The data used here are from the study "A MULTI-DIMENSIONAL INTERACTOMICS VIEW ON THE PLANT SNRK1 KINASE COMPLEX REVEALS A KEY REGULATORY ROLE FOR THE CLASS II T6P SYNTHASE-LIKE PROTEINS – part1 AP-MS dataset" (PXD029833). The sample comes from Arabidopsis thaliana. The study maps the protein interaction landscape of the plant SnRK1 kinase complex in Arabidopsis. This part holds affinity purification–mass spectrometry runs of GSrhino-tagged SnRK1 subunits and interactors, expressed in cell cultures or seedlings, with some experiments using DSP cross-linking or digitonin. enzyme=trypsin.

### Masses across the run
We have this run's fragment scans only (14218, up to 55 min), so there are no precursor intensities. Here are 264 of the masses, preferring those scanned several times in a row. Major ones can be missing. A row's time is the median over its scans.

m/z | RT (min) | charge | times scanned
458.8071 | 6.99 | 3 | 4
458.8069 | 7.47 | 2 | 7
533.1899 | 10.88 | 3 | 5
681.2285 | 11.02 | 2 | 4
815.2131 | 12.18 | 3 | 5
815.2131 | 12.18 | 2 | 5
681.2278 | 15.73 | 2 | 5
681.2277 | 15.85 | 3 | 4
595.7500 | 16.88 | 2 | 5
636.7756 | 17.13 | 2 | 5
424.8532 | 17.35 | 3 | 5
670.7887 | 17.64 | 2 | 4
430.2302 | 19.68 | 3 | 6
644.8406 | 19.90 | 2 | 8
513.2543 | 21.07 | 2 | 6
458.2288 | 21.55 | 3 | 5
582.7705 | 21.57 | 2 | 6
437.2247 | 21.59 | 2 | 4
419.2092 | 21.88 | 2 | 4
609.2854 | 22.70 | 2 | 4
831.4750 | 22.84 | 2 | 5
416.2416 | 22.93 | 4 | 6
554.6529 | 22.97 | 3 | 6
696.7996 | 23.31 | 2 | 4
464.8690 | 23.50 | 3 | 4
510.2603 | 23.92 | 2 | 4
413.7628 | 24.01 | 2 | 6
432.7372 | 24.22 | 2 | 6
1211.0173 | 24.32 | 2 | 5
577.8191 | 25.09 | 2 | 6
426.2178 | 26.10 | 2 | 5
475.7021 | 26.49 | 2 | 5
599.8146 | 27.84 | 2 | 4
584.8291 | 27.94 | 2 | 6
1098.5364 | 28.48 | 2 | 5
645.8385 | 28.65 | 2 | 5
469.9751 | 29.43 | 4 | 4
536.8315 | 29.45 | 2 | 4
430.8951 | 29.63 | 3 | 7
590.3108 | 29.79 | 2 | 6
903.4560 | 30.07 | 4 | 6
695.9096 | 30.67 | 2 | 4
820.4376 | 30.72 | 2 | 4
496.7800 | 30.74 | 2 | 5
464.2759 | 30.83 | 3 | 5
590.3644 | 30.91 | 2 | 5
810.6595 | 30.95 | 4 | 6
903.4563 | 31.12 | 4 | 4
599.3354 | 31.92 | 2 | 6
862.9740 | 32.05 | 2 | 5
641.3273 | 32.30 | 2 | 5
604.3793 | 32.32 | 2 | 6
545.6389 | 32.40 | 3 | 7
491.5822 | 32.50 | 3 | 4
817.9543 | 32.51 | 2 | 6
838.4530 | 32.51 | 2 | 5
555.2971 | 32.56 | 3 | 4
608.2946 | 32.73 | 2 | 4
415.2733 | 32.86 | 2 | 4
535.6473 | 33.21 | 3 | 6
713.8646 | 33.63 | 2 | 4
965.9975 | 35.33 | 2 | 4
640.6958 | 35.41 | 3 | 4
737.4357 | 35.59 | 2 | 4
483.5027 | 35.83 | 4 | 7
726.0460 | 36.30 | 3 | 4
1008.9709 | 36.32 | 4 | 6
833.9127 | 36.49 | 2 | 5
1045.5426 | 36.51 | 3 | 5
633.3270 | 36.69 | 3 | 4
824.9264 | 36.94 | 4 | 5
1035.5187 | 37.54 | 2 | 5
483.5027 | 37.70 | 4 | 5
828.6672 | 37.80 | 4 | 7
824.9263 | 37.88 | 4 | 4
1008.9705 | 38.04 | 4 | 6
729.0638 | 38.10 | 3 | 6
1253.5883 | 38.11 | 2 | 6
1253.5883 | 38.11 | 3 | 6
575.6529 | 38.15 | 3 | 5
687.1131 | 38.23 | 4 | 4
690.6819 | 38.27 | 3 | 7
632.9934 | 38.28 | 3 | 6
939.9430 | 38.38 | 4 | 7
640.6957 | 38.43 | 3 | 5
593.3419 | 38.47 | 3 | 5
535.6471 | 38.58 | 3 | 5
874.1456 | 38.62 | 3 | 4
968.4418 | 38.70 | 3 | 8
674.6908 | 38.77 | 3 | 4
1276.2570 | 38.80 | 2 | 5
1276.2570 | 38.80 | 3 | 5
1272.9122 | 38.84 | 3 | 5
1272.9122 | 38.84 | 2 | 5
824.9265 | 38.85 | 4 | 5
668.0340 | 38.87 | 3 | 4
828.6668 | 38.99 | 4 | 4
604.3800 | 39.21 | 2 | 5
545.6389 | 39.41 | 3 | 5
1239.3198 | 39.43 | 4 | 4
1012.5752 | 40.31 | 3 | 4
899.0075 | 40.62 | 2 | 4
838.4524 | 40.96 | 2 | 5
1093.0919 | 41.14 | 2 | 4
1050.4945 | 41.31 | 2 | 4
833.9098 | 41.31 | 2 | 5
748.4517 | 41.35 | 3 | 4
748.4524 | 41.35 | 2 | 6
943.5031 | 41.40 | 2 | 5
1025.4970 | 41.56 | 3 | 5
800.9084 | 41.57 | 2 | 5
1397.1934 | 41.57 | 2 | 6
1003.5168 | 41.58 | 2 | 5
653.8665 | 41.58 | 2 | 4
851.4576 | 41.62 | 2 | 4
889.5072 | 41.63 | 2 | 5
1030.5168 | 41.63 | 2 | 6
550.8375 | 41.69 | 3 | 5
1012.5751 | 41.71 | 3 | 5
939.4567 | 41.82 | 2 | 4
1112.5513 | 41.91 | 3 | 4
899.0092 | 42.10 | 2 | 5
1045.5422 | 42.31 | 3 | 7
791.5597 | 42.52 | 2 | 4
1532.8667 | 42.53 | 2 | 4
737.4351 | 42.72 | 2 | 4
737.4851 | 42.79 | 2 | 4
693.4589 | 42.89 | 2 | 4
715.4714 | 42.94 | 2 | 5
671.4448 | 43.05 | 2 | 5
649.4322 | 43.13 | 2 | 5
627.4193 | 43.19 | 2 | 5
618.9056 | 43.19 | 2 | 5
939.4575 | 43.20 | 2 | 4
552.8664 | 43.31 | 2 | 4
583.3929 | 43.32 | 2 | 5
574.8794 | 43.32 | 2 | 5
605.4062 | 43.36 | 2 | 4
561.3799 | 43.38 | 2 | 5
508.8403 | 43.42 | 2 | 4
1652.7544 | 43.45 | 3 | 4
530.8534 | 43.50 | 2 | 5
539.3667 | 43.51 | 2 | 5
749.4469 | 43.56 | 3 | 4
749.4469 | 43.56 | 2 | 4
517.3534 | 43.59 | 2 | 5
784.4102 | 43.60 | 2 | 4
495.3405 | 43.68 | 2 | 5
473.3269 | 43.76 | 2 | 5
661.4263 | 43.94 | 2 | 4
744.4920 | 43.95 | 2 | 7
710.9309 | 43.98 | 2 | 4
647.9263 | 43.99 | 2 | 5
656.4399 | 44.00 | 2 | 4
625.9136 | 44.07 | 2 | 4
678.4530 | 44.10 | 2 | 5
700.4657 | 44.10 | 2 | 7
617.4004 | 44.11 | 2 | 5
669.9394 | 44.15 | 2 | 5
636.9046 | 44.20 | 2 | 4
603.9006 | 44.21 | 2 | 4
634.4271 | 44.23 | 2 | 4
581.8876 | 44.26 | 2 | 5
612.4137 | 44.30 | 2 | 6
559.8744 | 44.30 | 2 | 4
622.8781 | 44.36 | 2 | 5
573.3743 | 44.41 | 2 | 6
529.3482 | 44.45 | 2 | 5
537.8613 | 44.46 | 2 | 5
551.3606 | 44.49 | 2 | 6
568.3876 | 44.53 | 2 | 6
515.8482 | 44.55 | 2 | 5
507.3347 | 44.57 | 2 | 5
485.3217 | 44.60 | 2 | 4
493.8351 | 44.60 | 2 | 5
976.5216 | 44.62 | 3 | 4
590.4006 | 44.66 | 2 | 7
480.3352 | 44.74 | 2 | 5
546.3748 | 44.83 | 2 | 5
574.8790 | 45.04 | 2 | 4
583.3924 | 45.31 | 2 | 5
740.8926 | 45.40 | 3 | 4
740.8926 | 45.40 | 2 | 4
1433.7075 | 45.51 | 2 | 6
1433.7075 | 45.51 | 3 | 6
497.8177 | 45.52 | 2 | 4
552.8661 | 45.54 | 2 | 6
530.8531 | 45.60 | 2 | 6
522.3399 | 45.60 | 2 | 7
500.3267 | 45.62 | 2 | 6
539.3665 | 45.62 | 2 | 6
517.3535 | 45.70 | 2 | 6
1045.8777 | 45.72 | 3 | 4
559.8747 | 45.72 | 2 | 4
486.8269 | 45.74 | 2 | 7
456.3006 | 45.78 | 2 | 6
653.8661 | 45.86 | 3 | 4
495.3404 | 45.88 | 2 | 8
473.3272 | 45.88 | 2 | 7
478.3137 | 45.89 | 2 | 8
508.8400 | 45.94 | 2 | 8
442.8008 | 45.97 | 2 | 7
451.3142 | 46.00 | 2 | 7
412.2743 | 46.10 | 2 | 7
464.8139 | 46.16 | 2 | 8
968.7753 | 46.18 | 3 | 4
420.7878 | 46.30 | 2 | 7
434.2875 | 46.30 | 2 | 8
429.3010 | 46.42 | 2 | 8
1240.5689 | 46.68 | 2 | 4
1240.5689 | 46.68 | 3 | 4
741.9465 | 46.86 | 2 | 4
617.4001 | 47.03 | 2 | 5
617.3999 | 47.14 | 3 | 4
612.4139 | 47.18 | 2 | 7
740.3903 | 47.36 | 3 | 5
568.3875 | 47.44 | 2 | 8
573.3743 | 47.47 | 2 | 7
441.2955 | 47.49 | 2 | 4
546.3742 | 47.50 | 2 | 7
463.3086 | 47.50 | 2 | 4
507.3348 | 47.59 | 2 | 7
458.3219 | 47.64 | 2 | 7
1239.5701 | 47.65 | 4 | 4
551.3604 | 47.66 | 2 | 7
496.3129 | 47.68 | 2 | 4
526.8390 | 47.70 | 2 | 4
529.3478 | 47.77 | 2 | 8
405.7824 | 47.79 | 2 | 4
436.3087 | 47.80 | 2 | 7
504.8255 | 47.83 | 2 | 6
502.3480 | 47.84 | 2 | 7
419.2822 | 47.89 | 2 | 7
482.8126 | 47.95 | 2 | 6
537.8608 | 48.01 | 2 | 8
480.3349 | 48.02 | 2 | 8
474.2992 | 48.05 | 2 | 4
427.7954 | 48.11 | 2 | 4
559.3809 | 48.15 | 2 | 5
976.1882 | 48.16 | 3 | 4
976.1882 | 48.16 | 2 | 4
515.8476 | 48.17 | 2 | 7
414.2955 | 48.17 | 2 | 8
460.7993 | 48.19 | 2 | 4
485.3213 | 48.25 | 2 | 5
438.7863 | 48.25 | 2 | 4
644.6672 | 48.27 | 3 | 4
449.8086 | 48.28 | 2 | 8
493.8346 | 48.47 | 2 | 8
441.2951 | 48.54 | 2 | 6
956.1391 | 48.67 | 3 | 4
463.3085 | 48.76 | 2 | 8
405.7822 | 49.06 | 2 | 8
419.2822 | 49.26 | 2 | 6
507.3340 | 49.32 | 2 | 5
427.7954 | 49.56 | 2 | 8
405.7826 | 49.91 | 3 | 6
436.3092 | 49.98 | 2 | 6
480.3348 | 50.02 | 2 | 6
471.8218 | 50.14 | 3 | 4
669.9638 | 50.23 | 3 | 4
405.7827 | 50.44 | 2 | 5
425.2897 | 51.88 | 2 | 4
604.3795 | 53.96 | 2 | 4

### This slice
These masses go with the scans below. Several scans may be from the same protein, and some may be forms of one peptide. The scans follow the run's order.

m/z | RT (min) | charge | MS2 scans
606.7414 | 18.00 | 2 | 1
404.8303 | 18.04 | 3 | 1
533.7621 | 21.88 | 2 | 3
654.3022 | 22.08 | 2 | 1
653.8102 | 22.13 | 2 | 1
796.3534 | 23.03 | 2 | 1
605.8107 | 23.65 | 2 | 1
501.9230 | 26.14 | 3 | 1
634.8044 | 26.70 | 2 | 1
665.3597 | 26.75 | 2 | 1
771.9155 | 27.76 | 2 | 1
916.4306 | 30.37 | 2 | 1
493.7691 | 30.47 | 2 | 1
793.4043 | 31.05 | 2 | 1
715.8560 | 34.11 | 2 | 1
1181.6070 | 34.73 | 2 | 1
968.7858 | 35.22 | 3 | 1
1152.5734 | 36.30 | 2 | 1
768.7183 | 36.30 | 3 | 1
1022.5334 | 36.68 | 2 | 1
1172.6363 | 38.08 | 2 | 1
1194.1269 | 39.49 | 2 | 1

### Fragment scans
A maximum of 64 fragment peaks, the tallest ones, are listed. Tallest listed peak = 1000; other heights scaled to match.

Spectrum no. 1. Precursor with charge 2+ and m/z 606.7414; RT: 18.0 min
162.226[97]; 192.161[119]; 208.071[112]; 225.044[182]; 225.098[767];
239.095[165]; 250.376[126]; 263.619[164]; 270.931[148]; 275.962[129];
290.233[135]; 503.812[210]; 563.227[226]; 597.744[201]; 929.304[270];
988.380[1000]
Matched peaks:
225.098 → b2
563.227 → y9^2
597.744 → precursor-H2O^2
929.304 → b8
988.380 → y8
ID: SHEDDDETHK
P(correct): 0.75
Competing matches: something unlisted (0.25)

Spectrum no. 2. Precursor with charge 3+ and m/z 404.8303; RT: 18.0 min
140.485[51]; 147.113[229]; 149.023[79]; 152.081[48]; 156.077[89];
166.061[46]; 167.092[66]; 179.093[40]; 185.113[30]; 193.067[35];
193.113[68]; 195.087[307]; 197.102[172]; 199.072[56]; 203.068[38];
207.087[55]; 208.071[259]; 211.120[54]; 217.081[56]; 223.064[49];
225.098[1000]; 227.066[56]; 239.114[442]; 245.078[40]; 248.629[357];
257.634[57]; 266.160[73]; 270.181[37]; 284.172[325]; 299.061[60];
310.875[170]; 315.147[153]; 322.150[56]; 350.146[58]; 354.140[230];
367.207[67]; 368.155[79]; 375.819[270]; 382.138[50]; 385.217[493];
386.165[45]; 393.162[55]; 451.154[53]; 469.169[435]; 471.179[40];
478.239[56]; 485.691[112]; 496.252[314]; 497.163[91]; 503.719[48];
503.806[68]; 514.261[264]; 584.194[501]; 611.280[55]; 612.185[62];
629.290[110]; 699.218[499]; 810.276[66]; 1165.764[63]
Matched peaks:
147.113 → y1
193.113 → y3^2
197.102 → a2
207.087 → b2-H2O
211.120 → int(TH-CO)
217.081 → int(ED-CO)
225.098 → b2
227.066 → int(ED-H2O)
239.114 → int(TH)
245.078 → int(ED)
248.629 → y4-H2O^2
257.634 → y4^2
266.160 → y2-H2O
284.172 → y2
315.147 → y5^2
350.146 → int(ETH-H2O)
354.140 → b3
367.207 → y3-H2O
368.155 → int(ETH)
375.819 → y9^3
385.217 → y3
451.154 → b4-H2O
469.169 → b4
485.691 → y8-H2O^2
496.252 → y4-H2O
497.163 → int(HEDD)
514.261 → y4
584.194 → b5
611.280 → y5-H2O
629.290 → y5
699.218 → b6
ID: SHEDDDETHK
P(correct): 0.99

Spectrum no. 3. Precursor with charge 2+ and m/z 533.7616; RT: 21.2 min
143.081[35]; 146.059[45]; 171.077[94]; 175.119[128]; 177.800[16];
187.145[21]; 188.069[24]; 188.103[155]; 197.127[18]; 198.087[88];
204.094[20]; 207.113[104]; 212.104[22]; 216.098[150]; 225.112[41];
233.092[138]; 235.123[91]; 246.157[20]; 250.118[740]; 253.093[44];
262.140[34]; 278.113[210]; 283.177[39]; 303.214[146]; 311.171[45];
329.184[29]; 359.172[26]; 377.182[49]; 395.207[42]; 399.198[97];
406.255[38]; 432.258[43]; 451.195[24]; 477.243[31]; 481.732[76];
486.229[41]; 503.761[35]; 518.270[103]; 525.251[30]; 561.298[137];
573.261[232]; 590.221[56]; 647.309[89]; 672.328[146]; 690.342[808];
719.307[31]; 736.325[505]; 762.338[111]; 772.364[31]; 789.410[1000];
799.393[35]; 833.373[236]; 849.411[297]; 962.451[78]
Matched peaks:
175.119 → y1
250.118 → a2
278.113 → b2
303.214 → y2
359.172 → b3-H2O
377.182 → b3
395.207 → y6^2
432.258 → y3
525.251 → precursor-NH3^2
561.298 → y4
672.328 → y5-H2O
690.342 → y5
789.410 → y6
ID: NYVEEEKR
P(correct): 0.99
Probably mixed in: AYADETNQR (2+, m/z 534.24): y4 518.270, y5 647.309, y6 762.338, y7 833.373

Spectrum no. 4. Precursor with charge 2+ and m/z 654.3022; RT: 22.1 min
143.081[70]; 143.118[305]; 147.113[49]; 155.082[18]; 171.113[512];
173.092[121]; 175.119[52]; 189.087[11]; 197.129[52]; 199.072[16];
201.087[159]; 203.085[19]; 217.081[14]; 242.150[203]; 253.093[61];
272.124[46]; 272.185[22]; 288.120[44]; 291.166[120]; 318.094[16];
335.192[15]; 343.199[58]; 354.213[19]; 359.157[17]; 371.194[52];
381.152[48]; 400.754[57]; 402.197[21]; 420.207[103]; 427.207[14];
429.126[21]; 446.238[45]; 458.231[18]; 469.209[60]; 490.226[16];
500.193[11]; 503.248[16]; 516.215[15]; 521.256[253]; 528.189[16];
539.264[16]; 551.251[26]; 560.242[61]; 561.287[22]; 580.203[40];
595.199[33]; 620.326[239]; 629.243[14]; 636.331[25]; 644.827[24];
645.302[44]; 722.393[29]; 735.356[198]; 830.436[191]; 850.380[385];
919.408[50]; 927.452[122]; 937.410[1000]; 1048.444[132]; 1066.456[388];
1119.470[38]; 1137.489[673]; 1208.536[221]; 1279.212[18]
Matched peaks:
143.081 → int(AA)
143.118 → a2
147.113 → y1
171.113 → b2
173.092 → int(AE-CO)
189.087 → int(ES-CO)
199.072 → int(ES-H2O)
201.087 → int(AE)
217.081 → int(ES)
242.150 → b3
272.124 → int(AAE)
288.120 → int(AES)
291.166 → y3
318.094 → int(SN[Deamidated]D)
343.199 → a4
359.157 → int(AAES)
371.194 → b4
402.197 → y4-H2O
420.207 → y4
469.209 → y9^2
503.248 → y5-H2O
521.256 → y5
560.242 → y11-H2O^2
620.326 → y6
645.302 → precursor-H2O^2
735.356 → y7
850.380 → y8
919.408 → y9-H2O
937.410 → y9
1048.444 → y10-H2O
1066.456 → y10
1137.489 → y11
1208.536 → y12
ID: VAAESN[Deamidated]DVTEGSK
P(correct): 0.99

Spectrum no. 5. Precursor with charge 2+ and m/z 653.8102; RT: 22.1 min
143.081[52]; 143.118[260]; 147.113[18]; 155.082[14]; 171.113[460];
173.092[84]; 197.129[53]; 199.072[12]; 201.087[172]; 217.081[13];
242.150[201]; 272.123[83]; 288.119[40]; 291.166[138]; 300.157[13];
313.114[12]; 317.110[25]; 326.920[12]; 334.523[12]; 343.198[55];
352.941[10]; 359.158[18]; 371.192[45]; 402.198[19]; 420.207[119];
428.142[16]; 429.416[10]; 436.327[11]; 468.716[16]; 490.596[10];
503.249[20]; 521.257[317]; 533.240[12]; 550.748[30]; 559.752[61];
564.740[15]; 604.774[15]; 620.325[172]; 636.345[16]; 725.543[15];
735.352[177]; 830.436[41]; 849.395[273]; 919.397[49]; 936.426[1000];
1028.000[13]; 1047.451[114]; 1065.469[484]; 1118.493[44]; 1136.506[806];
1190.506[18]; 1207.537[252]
Compared with scan 4, the neutral mass is about 0.98 Da lighter. Shared peaks include that scan's b3, b4, y1, y3, y4, y5, y6 and y7. Moved by the same mass, divided by the ion's charge: scan 4's y8 to 849.395, y9 to 936.426, y9^2 to 468.716, y10 to 1065.469, y11 to 1136.506.
Matched peaks:
143.081 → int(AA)
143.118 → a2
147.113 → y1
171.113 → b2
173.092 → int(AE-CO)
199.072 → int(ES-H2O)
201.087 → int(AE)
217.081 → int(ES)
242.150 → b3
272.123 → int(AAE)
288.119 → int(AES)
291.166 → y3
317.110 → int(SND)
343.198 → a4
359.158 → int(AAES)
371.192 → b4
402.198 → y4-H2O
420.207 → y4
468.716 → y9^2
503.249 → y5-H2O
521.257 → y5
533.240 → y10^2
559.752 → y11-H2O^2
620.325 → y6
735.352 → y7
849.395 → y8
919.397 → y9-NH3
936.426 → y9
1047.451 → y10-H2O
1065.469 → y10
1118.493 → y11-H2O
1136.506 → y11
1207.537 → y12
ID: VAAESNDVTEGSK
P(correct): 0.99

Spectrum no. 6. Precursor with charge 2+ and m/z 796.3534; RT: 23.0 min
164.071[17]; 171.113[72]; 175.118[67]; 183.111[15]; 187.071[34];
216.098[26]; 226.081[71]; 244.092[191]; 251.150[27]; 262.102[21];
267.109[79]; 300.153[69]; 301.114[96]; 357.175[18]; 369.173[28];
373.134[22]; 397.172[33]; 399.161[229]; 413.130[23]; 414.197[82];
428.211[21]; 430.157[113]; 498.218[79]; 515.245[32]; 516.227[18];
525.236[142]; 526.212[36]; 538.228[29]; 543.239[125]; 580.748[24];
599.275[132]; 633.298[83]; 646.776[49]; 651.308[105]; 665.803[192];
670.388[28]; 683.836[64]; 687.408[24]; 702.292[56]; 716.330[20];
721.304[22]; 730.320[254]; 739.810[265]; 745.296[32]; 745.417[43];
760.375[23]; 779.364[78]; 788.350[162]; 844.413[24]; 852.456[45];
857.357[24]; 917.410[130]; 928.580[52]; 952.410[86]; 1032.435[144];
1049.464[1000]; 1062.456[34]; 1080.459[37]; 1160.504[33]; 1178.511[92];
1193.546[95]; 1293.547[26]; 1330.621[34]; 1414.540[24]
Matched peaks:
171.113 → b2
187.071 → int(GE)
244.092 → y2-H2O
251.150 → int(IH)
262.102 → y2
267.109 → int(EH)
300.153 → b3
301.114 → int(GEN)
373.134 → int(ENE)
397.172 → b4-NH3
399.161 → y3
414.197 → b4
430.157 → int(GENE)
515.245 → a5
516.227 → y9-H2O^2
525.236 → y9^2
526.212 → b5-NH3
538.228 → int(PSEHS)
543.239 → b5
580.748 → y10-H2O^2
599.275 → y5
646.776 → y11^2
651.308 → int(PSEHSI)
665.803 → b12^2
702.292 → y12-H2O^2
730.320 → b13^2
739.810 → y13^2
952.410 → y8
1032.435 → y9-NH3
1049.464 → y9
1062.456 → b10-H2O
1080.459 → b10
1160.504 → y10-H2O
1178.511 → y10
1193.546 → b11
ID: IGENEPSEHSIHEN
P(correct): 0.99

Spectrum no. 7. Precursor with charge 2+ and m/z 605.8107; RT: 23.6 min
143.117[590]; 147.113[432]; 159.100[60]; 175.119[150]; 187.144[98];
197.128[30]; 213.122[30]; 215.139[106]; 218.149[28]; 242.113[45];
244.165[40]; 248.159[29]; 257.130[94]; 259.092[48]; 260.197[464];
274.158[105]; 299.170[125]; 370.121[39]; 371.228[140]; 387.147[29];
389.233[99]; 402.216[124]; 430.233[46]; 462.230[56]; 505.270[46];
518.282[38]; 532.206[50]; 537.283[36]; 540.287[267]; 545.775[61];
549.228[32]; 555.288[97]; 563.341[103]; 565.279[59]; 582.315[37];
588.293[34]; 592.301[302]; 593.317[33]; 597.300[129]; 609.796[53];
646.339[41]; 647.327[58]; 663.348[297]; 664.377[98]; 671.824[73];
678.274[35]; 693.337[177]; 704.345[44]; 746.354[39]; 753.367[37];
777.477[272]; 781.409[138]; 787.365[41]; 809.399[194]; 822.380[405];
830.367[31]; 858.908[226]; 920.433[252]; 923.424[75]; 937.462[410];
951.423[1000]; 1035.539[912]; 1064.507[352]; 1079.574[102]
Matched peaks:
147.113 → y1
257.130 → b2-NH3
259.092 → int(EE)
260.197 → y2
274.158 → b2
371.228 → y3-H2O
402.216 → b3
518.282 → y4
537.283 → a4
540.287 → y8^2
549.228 → int(QYQE)
565.279 → b4
597.300 → precursor-NH3^2
646.339 → y5
693.337 → b5
809.399 → y6
822.380 → b6
920.433 → y7-NH3
923.424 → a7
937.462 → y7
951.423 → b7
1064.507 → b8
1079.574 → y8
ID: MK[Methyl]QYQEELK
P(correct): 0.90

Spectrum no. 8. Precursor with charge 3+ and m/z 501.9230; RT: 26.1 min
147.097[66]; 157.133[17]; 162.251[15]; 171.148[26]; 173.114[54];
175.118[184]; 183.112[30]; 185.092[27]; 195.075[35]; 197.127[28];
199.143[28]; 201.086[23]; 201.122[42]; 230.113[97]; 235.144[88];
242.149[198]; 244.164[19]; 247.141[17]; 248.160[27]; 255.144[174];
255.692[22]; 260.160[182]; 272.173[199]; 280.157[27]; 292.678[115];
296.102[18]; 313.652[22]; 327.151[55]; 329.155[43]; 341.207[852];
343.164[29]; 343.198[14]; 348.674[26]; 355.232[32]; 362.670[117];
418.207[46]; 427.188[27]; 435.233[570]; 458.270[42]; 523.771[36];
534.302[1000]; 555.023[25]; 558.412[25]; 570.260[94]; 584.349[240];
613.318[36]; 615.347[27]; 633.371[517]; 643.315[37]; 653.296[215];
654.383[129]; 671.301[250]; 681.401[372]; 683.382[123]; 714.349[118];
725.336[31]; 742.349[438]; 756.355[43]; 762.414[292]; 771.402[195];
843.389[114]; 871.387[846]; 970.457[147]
Matched peaks:
171.148 → int(VV-CO)
175.118 → y1
185.092 → int(PS)
199.143 → int(VV)
201.086 → int(AE)
230.113 → int(GTA)
255.144 → y2-NH3
272.173 → y2
327.151 → b7-H2O^2
329.155 → b3
362.670 → b8-H2O^2
418.207 → y3-NH3
427.188 → b9-H2O^2
435.233 → y3
534.302 → y4
570.260 → b6
633.371 → y5
643.315 → a7
653.296 → b7-H2O
671.301 → b7
714.349 → a8
742.349 → b8
762.414 → y6
843.389 → a9
871.387 → b9
970.457 → b10
ID: N[Deamidated]GRPSGTAEVVYPR
P(correct): 0.98

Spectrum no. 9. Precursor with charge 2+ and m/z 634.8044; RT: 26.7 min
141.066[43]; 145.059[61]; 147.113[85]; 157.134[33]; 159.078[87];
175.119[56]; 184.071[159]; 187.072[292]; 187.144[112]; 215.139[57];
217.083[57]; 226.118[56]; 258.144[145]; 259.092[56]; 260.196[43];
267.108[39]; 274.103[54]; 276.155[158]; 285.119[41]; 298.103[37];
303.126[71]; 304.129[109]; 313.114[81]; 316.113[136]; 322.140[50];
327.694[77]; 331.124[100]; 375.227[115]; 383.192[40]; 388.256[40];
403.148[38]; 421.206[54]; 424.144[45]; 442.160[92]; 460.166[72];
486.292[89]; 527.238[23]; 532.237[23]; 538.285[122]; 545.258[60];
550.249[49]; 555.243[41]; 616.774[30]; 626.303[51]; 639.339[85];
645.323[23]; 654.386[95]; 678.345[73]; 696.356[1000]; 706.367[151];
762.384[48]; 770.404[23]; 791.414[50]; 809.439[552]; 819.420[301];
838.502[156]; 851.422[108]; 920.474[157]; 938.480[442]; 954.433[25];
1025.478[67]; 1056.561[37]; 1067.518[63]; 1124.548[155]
Matched peaks:
141.066 → int(GT-H2O)
145.059 → b2
147.113 → y1
159.078 → int(GT)
184.071 → b3-H2O
187.072 → int(GE)
258.144 → y2-H2O
259.092 → int(EE)
274.103 → int(SGE)
276.155 → y2
298.103 → int(GEE-H2O)
303.126 → a4
304.129 → int(GTY-H2O)
313.114 → b4-H2O
316.113 → int(GEE)
322.140 → int(GTY)
331.124 → b4
375.227 → y3
403.148 → int(SGEE)
421.206 → int(GTYV)
442.160 → b5-H2O
460.166 → b5
538.285 → y4
555.243 → b6-H2O
639.339 → y5
678.345 → y6-H2O
696.356 → y6
809.439 → y7
920.474 → y8-H2O
938.480 → y8
1067.518 → y9
1124.548 → y10
ID: GSGEEIGTYVEK
P(correct): 0.99

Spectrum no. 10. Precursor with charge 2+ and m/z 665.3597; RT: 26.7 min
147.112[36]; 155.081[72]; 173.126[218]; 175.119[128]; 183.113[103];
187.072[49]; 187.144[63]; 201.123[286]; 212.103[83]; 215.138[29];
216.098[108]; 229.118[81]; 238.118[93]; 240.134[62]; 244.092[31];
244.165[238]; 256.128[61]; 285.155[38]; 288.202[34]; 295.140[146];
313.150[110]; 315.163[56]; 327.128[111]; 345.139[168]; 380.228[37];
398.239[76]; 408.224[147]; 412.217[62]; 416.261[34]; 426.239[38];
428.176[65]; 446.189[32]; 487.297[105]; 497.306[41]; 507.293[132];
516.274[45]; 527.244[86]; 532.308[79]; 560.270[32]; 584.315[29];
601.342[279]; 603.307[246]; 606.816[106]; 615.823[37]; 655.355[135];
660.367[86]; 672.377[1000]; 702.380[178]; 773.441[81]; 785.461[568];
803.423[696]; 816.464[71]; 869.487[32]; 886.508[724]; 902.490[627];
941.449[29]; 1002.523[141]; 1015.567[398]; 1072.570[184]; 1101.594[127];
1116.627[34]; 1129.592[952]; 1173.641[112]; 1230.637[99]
Matched peaks:
173.126 → a2
175.119 → y1
183.113 → b2-H2O
187.072 → int(GE)
187.144 → int(TI-CO)
201.123 → b2
215.138 → int(TI)
216.098 → int(TGG)
240.134 → b3-H2O
244.092 → int(GGE)
288.202 → y2
315.163 → b4
345.139 → int(TGGE)
416.261 → y3
487.297 → y4
527.244 → b6-H2O
584.315 → y5-NH3
601.342 → y5
606.816 → y12-H2O^2
615.823 → y12^2
655.355 → y6-NH3
672.377 → y6
785.461 → y7
869.487 → y8-NH3
886.508 → y8
1072.570 → y10
1129.592 → y11
1230.637 → y12
ID: VTGGETIANAQLR
P(correct): 0.99

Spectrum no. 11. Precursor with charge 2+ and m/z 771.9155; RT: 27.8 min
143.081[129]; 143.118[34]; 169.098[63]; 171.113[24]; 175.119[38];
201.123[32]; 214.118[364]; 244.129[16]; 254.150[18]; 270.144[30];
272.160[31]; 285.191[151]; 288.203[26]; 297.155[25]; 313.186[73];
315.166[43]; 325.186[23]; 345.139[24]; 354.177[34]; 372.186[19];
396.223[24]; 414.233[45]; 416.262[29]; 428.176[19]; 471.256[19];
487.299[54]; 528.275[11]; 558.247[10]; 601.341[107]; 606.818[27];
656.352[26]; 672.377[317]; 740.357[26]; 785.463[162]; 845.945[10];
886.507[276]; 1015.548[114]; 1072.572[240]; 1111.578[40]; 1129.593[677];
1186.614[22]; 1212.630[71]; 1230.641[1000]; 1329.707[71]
Compared with scan 10, this peptide measures about 213.11 Da heavier. The peaks in common include that scan's y4, y5, y6, y7, y8, y10, y11 and y12. Moved by the same mass: that scan's b2 to 414.233 (b5 here), b4 to 528.275 (b7 here).
Matched peaks:
143.081 → b2
143.118 → int(AV-CO)
171.113 → int(AV)
175.119 → y1
201.123 → int(VT)
214.118 → b3
254.150 → int(AVT-H2O)
272.160 → int(AVT)
285.191 → a4
288.203 → y2
313.186 → b4
315.166 → int(VTGG)
345.139 → int(TGGE)
396.223 → b5-H2O
414.233 → b5
416.262 → y3
471.256 → b6
487.299 → y4
528.275 → b7
601.341 → y5
606.818 → y12-H2O^2
656.352 → y13-H2O^2
672.377 → y6
740.357 → b9-H2O
785.463 → y7
886.507 → y8
1015.548 → y9
1072.572 → y10
1111.578 → y11-H2O
1129.593 → y11
1212.630 → y12-H2O
1230.641 → y12
1329.707 → y13
ID: AAAVTGGETIANAQLR
P(correct): 0.99

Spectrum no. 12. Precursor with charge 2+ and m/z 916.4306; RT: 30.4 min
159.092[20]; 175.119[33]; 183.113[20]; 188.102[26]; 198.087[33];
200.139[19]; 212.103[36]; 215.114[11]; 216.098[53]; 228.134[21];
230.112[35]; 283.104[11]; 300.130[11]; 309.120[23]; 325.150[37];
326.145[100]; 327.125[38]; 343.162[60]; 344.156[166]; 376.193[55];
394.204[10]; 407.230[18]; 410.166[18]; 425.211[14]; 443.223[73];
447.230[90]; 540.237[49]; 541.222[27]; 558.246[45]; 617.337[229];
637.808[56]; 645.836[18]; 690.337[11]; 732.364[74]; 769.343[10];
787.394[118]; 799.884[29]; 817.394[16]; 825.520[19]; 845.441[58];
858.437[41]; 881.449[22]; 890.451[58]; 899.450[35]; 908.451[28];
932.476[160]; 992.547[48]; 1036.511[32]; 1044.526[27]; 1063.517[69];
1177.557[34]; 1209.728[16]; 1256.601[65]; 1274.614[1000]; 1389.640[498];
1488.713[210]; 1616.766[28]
Matched peaks:
175.119 → y1
188.102 → a2
198.087 → b2-H2O
200.139 → int(QV-CO)
212.103 → int(PN)
216.098 → b2
228.134 → int(QV)
230.112 → int(TQ)
326.145 → b3-H2O
327.125 → b3-NH3
343.162 → int(QVD)
344.156 → b3
376.193 → y3
425.211 → b4-H2O
443.223 → b4
447.230 → y4
540.237 → b5-H2O
541.222 → b5-NH3
558.246 → b5
617.337 → y6
637.808 → y12^2
732.364 → y7
769.343 → b7
799.884 → y15-H2O^2
845.441 → y8
932.476 → y9
1063.517 → y10
1177.557 → y11
1256.601 → y12-H2O
1274.614 → y12
1389.640 → y13
1488.713 → y14
1616.766 → y15
ID: NTQVDPNMSLDGLASNR
P(correct): 0.99

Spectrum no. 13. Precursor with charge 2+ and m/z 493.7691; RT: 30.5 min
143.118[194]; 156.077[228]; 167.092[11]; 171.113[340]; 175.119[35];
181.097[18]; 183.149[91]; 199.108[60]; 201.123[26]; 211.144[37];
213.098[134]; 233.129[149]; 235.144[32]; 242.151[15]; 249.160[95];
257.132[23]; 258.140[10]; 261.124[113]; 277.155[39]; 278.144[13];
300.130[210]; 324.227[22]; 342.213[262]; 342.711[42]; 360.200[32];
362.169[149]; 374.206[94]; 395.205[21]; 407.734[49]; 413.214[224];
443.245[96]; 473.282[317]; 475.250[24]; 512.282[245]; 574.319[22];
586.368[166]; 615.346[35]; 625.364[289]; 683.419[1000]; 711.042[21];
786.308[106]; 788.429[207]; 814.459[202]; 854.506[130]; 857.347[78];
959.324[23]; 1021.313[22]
Matched peaks:
156.077 → y1
171.113 → a2
181.097 → b2-H2O
199.108 → b2
213.098 → y2
300.130 → y3
362.169 → b3
374.206 → int(PYL)
395.205 → y4-H2O
413.214 → y4
443.245 → y8^2
475.250 → b4
512.282 → y5
574.319 → b5
625.364 → y6
788.429 → y7
ID: TPYLVLSGH
P(correct): 0.99

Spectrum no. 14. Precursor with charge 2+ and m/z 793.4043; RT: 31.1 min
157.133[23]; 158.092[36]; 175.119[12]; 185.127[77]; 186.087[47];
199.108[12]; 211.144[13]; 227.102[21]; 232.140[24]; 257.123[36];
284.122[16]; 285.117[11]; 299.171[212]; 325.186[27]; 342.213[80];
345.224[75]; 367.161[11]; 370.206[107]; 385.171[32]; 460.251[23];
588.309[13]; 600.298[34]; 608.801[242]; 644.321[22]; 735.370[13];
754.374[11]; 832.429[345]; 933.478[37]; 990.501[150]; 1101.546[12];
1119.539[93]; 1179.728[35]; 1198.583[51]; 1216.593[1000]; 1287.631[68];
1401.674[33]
Matched peaks:
157.133 → a2
158.092 → y1-NH3
175.119 → y1
185.127 → b2
186.087 → int(AN)
199.108 → int(TP)
227.102 → int(PE)
232.140 → y2
257.123 → int(ANA)
284.122 → int(PEG)
299.171 → b3
342.213 → a4
345.224 → y3
370.206 → b4
385.171 → int(PEGT)
460.251 → y4
588.309 → y5
608.801 → y11^2
644.321 → y12^2
754.374 → b8
832.429 → y7
933.478 → y8
990.501 → y9
1119.539 → y10
1198.583 → y11-H2O
1216.593 → y11
1287.631 → y12
1401.674 → y13
ID: LANAPEGTPFQDLGR
P(correct): 0.99

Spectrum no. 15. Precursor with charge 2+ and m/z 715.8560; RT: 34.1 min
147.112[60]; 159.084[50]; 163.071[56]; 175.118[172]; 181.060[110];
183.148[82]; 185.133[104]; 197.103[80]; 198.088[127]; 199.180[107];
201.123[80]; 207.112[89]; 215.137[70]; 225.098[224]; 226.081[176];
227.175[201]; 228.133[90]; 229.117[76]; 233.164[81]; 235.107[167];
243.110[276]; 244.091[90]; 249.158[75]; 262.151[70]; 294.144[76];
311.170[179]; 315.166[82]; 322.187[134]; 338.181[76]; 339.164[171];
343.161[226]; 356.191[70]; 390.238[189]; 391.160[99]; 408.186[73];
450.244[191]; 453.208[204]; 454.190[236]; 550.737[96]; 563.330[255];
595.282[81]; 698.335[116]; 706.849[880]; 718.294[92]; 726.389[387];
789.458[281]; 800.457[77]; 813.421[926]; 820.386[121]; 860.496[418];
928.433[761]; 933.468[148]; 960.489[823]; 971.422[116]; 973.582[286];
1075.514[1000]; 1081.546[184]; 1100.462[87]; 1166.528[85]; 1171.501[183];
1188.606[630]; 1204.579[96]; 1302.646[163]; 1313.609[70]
Matched peaks:
175.118 → y1
201.123 → int(LD-CO)
207.112 → int(FS-CO)
225.098 → b2-H2O
226.081 → b2-NH3
228.133 → int(NL)
229.117 → int(LD)
235.107 → int(FS)
243.110 → b2
322.187 → y2
338.181 → b3-H2O
339.164 → b3-NH3
343.161 → int(NLD)
356.191 → b3
450.244 → y3
453.208 → b4-H2O
454.190 → b4-NH3
563.330 → y4
706.849 → precursor-H2O^2
726.389 → y5
813.421 → y6
960.489 → y7
1075.514 → y8
1188.606 → y9
1302.646 → y10
ID: QNLDFSYLQFR
P(correct): 0.99

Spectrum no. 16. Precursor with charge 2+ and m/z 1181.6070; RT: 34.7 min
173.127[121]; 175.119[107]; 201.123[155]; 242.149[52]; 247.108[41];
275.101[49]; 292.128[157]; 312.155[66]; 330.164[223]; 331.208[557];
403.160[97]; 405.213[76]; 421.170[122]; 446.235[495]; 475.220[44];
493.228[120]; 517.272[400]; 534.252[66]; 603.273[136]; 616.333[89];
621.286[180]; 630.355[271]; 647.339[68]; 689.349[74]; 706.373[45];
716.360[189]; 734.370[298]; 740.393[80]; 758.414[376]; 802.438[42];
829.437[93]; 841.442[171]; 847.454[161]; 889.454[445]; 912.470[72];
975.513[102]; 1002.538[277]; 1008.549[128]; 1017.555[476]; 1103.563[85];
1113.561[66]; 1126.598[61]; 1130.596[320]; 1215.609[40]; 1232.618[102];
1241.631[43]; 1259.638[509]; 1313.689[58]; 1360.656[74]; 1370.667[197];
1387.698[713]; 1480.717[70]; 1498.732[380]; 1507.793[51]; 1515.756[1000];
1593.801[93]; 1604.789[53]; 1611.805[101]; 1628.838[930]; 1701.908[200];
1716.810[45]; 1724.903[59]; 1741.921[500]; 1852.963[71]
Matched peaks:
173.127 → a2
175.119 → y1
201.123 → b2
242.149 → int(QL)
292.128 → int(YQ)
312.155 → b3-H2O
330.164 → b3
331.208 → y3
403.160 → int(EYQ-H2O)
405.213 → int(YQL)
421.170 → int(EYQ)
446.235 → y4
475.220 → b4-H2O
493.228 → b4
517.272 → y5
534.252 → int(LEYQ)
603.273 → b5-H2O
621.286 → b5
630.355 → y6
706.373 → a6
716.360 → b6-H2O
734.370 → b6
758.414 → y7
829.437 → b7-H2O
847.454 → b7
889.454 → y8
975.513 → b8
1002.538 → y9
1103.563 → b9
1113.561 → y10-NH3
1130.596 → y10
1232.618 → b10
1241.631 → y11-H2O
1259.638 → y11
1370.667 → y12-NH3
1387.698 → y12
1498.732 → y13-NH3
1515.756 → y13
1604.789 → b13
1611.805 → y14-NH3
1628.838 → y14
1724.903 → y15-NH3
1741.921 → y15
1852.963 → y16-NH3
ID: SLEYQLLQQEQLMQLAN[Deamidated]GVR
P(correct): 0.99

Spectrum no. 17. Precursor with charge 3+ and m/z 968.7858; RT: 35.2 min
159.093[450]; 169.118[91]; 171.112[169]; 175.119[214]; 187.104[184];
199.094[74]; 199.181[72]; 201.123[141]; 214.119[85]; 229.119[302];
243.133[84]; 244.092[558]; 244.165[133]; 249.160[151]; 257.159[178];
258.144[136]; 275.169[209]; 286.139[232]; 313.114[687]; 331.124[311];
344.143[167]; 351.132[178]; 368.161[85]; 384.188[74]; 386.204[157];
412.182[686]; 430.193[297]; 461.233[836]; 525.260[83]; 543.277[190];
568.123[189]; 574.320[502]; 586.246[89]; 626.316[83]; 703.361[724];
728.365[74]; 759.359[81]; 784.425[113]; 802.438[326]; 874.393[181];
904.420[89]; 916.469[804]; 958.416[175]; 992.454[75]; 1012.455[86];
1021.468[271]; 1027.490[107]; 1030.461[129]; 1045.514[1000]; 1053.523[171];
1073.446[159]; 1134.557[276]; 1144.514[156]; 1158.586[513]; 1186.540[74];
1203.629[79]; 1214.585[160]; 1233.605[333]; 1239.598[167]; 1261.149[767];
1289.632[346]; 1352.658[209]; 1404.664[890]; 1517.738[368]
Matched peaks:
171.112 → int(IG)
201.123 → int(ID-CO)
214.119 → int(VN)
229.119 → int(ID)
243.133 → int(EI)
244.092 → b2
257.159 → y2-H2O
258.144 → y2-NH3
275.169 → y2
313.114 → b3-H2O
331.124 → b3
386.204 → y3-H2O
412.182 → b4-H2O
430.193 → b4
461.233 → y4
525.260 → b5-H2O
543.277 → b5
574.320 → y5
626.316 → b6-H2O
703.361 → y6
759.359 → b7
784.425 → y7-H2O
802.438 → y7
916.469 → y8
1012.455 → b10-H2O
1027.490 → y9-H2O
1030.461 → b10
1045.514 → y9
1144.514 → b11
1158.586 → y10
1289.632 → y11
1404.664 → y12
1517.738 → y13
ID: DQSVLTDGDVNNEIDMLENVEIGEQK
P(correct): 0.99

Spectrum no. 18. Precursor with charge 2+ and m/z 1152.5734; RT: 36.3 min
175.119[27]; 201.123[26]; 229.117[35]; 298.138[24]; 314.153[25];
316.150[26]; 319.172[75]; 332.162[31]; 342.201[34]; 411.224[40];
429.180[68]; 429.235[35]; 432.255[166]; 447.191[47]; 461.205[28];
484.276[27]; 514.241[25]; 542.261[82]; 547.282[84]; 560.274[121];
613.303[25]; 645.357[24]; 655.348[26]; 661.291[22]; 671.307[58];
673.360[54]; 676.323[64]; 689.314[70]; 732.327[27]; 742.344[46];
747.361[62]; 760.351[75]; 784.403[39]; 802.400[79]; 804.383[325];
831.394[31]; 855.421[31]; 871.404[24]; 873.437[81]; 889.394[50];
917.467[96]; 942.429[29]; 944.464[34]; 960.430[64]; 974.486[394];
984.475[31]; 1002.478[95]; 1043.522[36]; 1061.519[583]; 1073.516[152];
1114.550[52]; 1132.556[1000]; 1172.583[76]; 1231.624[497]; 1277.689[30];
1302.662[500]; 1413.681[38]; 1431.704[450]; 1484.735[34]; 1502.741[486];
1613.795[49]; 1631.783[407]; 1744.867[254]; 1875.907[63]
Matched peaks:
175.119 → y1
201.123 → a2
229.117 → b2
298.138 → int(DLS-H2O)
314.153 → int(LSM-H2O)
316.150 → int(DLS)
319.172 → y3
332.162 → int(LSM)
342.201 → b3
411.224 → b4-H2O
429.235 → b4
432.255 → y4
447.191 → int(DLSM)
461.205 → int(SMLE)
542.261 → b5-H2O
547.282 → y5
560.274 → b5
655.348 → b6-H2O
673.360 → b6
676.323 → y6
747.361 → y7
802.400 → b7
804.383 → y8
855.421 → b8-H2O
873.437 → b8
917.467 → y9
974.486 → y10
984.475 → b9-H2O
1002.478 → b9
1061.519 → y11
1073.516 → b10
1114.550 → y12-H2O
1132.556 → y12
1172.583 → b11
1231.624 → y13
1302.662 → y14
1413.681 → y15-H2O
1431.704 → y15
1484.735 → y16-H2O
1502.741 → y16
1631.783 → y17
1744.867 → y18
1875.907 → y19
ID: LDLSMLEAEAVASGLGAEDLGSR
P(correct): 0.99

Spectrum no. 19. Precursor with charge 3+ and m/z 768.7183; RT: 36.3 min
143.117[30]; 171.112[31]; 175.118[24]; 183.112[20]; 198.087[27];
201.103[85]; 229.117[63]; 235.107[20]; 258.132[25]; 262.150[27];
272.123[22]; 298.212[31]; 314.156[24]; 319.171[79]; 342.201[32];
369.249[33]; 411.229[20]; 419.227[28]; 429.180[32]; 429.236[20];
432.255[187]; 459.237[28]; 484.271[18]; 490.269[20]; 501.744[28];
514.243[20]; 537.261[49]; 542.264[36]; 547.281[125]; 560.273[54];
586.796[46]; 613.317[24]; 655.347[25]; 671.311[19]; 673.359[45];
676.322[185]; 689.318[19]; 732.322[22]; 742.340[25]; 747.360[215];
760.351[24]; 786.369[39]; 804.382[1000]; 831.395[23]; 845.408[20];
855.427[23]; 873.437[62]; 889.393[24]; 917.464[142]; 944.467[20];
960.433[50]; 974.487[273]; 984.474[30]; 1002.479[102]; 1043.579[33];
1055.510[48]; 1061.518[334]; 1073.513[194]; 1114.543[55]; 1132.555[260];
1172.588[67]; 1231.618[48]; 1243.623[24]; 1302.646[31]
Same neutral mass as scan 18, at another charge and at about the same time. Shared peaks include that scan's y6, y7, y8, y9, y10, y11, y12 and y13.
Matched peaks:
143.117 → int(AV-CO)
171.112 → int(AV)
175.118 → y1
229.117 → b2
262.150 → y2
272.123 → int(AEA)
319.171 → y3
342.201 → b3
429.236 → b4
432.255 → y4
459.237 → y9^2
542.264 → b5-H2O
547.281 → y5
560.273 → b5
655.347 → b6-H2O
673.359 → b6
676.322 → y6
747.360 → y7
786.369 → y8-H2O
804.382 → y8
855.427 → b8-H2O
873.437 → b8
917.464 → y9
974.487 → y10
984.474 → b9-H2O
1002.479 → b9
1055.510 → b10-H2O
1061.518 → y11
1073.513 → b10
1114.543 → y12-H2O
1132.555 → y12
1172.588 → b11
1231.618 → y13
1243.623 → b12
ID: LDLSMLEAEAVASGLGAEDLGSR
P(correct): 0.99

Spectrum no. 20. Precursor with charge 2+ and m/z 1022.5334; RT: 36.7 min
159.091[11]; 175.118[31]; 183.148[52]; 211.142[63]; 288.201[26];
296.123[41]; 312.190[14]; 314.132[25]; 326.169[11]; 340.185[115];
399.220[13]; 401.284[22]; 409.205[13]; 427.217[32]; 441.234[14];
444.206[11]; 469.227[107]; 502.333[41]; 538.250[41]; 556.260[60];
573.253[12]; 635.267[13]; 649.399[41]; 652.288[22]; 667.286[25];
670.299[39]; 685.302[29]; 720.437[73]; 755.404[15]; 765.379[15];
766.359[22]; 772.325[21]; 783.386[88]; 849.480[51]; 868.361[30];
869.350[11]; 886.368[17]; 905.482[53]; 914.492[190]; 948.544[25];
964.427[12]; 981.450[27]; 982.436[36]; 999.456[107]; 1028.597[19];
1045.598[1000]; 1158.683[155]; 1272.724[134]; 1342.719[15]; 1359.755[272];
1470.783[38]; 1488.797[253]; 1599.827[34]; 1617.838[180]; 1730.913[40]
Matched peaks:
175.118 → y1
183.148 → int(PL-CO)
211.142 → int(PL)
288.201 → y2
296.123 → b3-H2O
312.190 → int(TPL)
314.132 → b3
326.169 → int(PVE)
340.185 → int(PLE)
399.220 → a4
401.284 → y3
409.205 → b4-H2O
427.217 → b4
441.234 → int(TPLE)
444.206 → int(ESNL)
469.227 → int(PLEE)
502.333 → y4
538.250 → b5-H2O
556.260 → b5
649.399 → y5
667.286 → b6-H2O
670.299 → int(PLEESN)
685.302 → b6
720.437 → y6
772.325 → b7
849.480 → y7
868.361 → b8-H2O
869.350 → b8-NH3
886.368 → b8
905.482 → y16-H2O^2
914.492 → y16^2
948.544 → y8
981.450 → b9-H2O
982.436 → b9-NH3
999.456 → b9
1045.598 → y9
1158.683 → y10
1272.724 → y11
1342.719 → y12-NH3
1359.755 → y12
1470.783 → y13-H2O
1488.797 → y13
1599.827 → y14-H2O
1617.838 → y14
1730.913 → y15
ID: DTPLEESNLPVEAFTLLR
P(correct): 0.99

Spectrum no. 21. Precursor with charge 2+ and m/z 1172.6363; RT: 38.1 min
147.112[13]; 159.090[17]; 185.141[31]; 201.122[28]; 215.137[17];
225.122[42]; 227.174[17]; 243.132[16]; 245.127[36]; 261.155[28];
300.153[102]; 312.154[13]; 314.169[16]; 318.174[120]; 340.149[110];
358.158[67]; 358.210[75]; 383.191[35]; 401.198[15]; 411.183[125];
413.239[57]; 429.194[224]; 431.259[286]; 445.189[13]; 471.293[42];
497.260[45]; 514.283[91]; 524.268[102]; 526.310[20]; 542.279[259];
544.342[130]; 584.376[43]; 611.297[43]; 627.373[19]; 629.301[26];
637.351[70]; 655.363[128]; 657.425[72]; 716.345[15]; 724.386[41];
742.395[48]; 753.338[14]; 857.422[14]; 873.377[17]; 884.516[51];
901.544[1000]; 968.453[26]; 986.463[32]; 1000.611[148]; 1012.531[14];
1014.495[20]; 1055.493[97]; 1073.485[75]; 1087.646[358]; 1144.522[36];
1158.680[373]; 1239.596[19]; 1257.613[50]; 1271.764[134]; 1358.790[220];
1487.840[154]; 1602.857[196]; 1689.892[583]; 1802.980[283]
Matched peaks:
147.112 → y1
201.122 → int(LS)
215.137 → a2
225.122 → b2-H2O
227.174 → int(LL)
243.132 → b2
245.127 → int(PF)
261.155 → y2
300.153 → int(LDA)
318.174 → y3
340.149 → b3-H2O
358.158 → b3
358.210 → int(PFL)
401.198 → a4
411.183 → b4-H2O
413.239 → int(LDAL)
429.194 → b4
431.259 → y4
445.189 → int(LSDE)
471.293 → int(PFLI)
514.283 → a5
524.268 → b5-H2O
542.279 → b5
544.342 → y5
584.376 → int(PFLIL)
637.351 → b6-H2O
655.363 → b6
657.425 → y6
724.386 → b7-H2O
742.395 → b7
857.422 → b8
884.516 → y8-NH3
901.544 → y8
968.453 → b9-H2O
986.463 → b9
1000.611 → y9
1073.485 → b10
1087.646 → y10
1158.680 → y11
1239.596 → b12-H2O
1257.613 → b12
1271.764 → y12
1358.790 → y13
1487.840 → y14
1602.857 → y15
1689.892 → y16
1802.980 → y17
ID: ELDALLSDESLASVPFLILGNK
P(correct): 0.99

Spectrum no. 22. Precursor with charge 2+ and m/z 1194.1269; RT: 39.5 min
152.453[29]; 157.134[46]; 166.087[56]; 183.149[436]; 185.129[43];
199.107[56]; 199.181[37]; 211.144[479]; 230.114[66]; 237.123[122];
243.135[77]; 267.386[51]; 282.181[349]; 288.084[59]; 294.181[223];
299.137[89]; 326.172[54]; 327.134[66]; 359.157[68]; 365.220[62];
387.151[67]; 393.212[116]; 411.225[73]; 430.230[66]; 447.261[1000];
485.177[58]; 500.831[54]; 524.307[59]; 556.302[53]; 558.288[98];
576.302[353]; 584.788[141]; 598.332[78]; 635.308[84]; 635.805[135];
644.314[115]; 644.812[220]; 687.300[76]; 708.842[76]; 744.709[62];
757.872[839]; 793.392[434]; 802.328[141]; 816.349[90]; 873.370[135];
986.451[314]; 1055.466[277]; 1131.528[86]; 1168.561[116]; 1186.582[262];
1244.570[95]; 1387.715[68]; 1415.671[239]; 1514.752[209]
Matched peaks:
157.134 → int(AL-CO)
166.087 → y1
183.149 → a2
185.129 → int(AL)
199.107 → int(PT)
211.144 → b2
230.114 → int(TQ)
237.123 → y2
243.135 → int(IE)
282.181 → int(PLA)
294.181 → b3-H2O
411.225 → int(EPLA)
430.230 → int(SITQ)
447.261 → y4
558.288 → y5-H2O
576.302 → y5
687.300 → b6
816.349 → b7
986.451 → b9
1055.466 → b10-H2O
1168.561 → b11-H2O
1186.582 → b11
1415.671 → b13
1514.752 → b14
ID: IPTEMDEVASITQVALIEPLAF
P(correct): 0.99

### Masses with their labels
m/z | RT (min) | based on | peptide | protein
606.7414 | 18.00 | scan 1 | SHEDDDETHK (uncertain) | DOT2, if the peptide is right
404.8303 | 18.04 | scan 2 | SHEDDDETHK | DOT2
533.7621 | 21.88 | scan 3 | NYVEEEKR | Uncharacterized protein (A0A654FLZ1)
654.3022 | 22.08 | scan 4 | VAAESN[Deamidated]DVTEGSK | GYF domain-containing protein (F4I983)
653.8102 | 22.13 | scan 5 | VAAESNDVTEGSK | GYF domain-containing protein (F4I983)
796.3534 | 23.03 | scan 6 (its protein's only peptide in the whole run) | IGENEPSEHSIHEN | FBA8 (rests on one peptide)
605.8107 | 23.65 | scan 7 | MK[Methyl]QYQEELK | DOT2
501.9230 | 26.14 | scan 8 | N[Deamidated]GRPSGTAEVVYPR | ALY4
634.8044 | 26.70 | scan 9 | GSGEEIGTYVEK | EMB1467
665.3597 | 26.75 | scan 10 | VTGGETIANAQLR | Uncharacterized protein (A0A654FLZ1)
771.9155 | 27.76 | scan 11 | AAAVTGGETIANAQLR | Uncharacterized protein (A0A654FLZ1)
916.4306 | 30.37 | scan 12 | NTQVDPNMSLDGLASNR | GYF domain-containing protein (F4I983)
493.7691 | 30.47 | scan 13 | TPYLVLSGH | DOT2
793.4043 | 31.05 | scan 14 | LANAPEGTPFQDLGR | GYF domain-containing protein (F4I983)
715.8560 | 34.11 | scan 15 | QNLDFSYLQFR | RH7
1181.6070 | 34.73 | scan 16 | SLEYQLLQQEQLMQLAN[Deamidated]GVR | GYF domain-containing protein (F4I983)
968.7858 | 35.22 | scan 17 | DQSVLTDGDVNNEIDMLENVEIGEQK | DOT2
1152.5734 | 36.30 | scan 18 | LDLSMLEAEAVASGLGAEDLGSR | DOT2
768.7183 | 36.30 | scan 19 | LDLSMLEAEAVASGLGAEDLGSR | DOT2
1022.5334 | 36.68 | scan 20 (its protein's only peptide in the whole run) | DTPLEESNLPVEAFTLLR | SEC-C motif protein (Q681W7) (rests on one peptide)
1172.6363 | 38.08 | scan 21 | ELDALLSDESLASVPFLILGNK | SAR1A
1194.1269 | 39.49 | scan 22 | IPTEMDEVASITQVALIEPLAF | GYF domain-containing protein (F4I983)

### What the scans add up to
- Scans 2, 7, 13, 17, 18 and 19: 5 peptides of SART-1 family protein DOT2 (DOT2, Q9LFE0). These scans cover residues 135-144, 271-296, 407-429, 721-729 and 755-763 of its 820 residues. Scan 1 may belong here too.
- Scans 3, 10 and 11: 3 peptides of Uncharacterized protein (AN1_LOCUS17275, A0A654FLZ1). These scans cover residues 117-132 and 158-165 of its 178 residues.
- Scans 4, 5, 12, 14, 16 and 22: 5 peptides of GYF domain-containing protein (At1g24300, F4I983). These scans cover residues 294-315, 514-528, 720-736, 953-972 and 1445-1457 of its 1495 residues.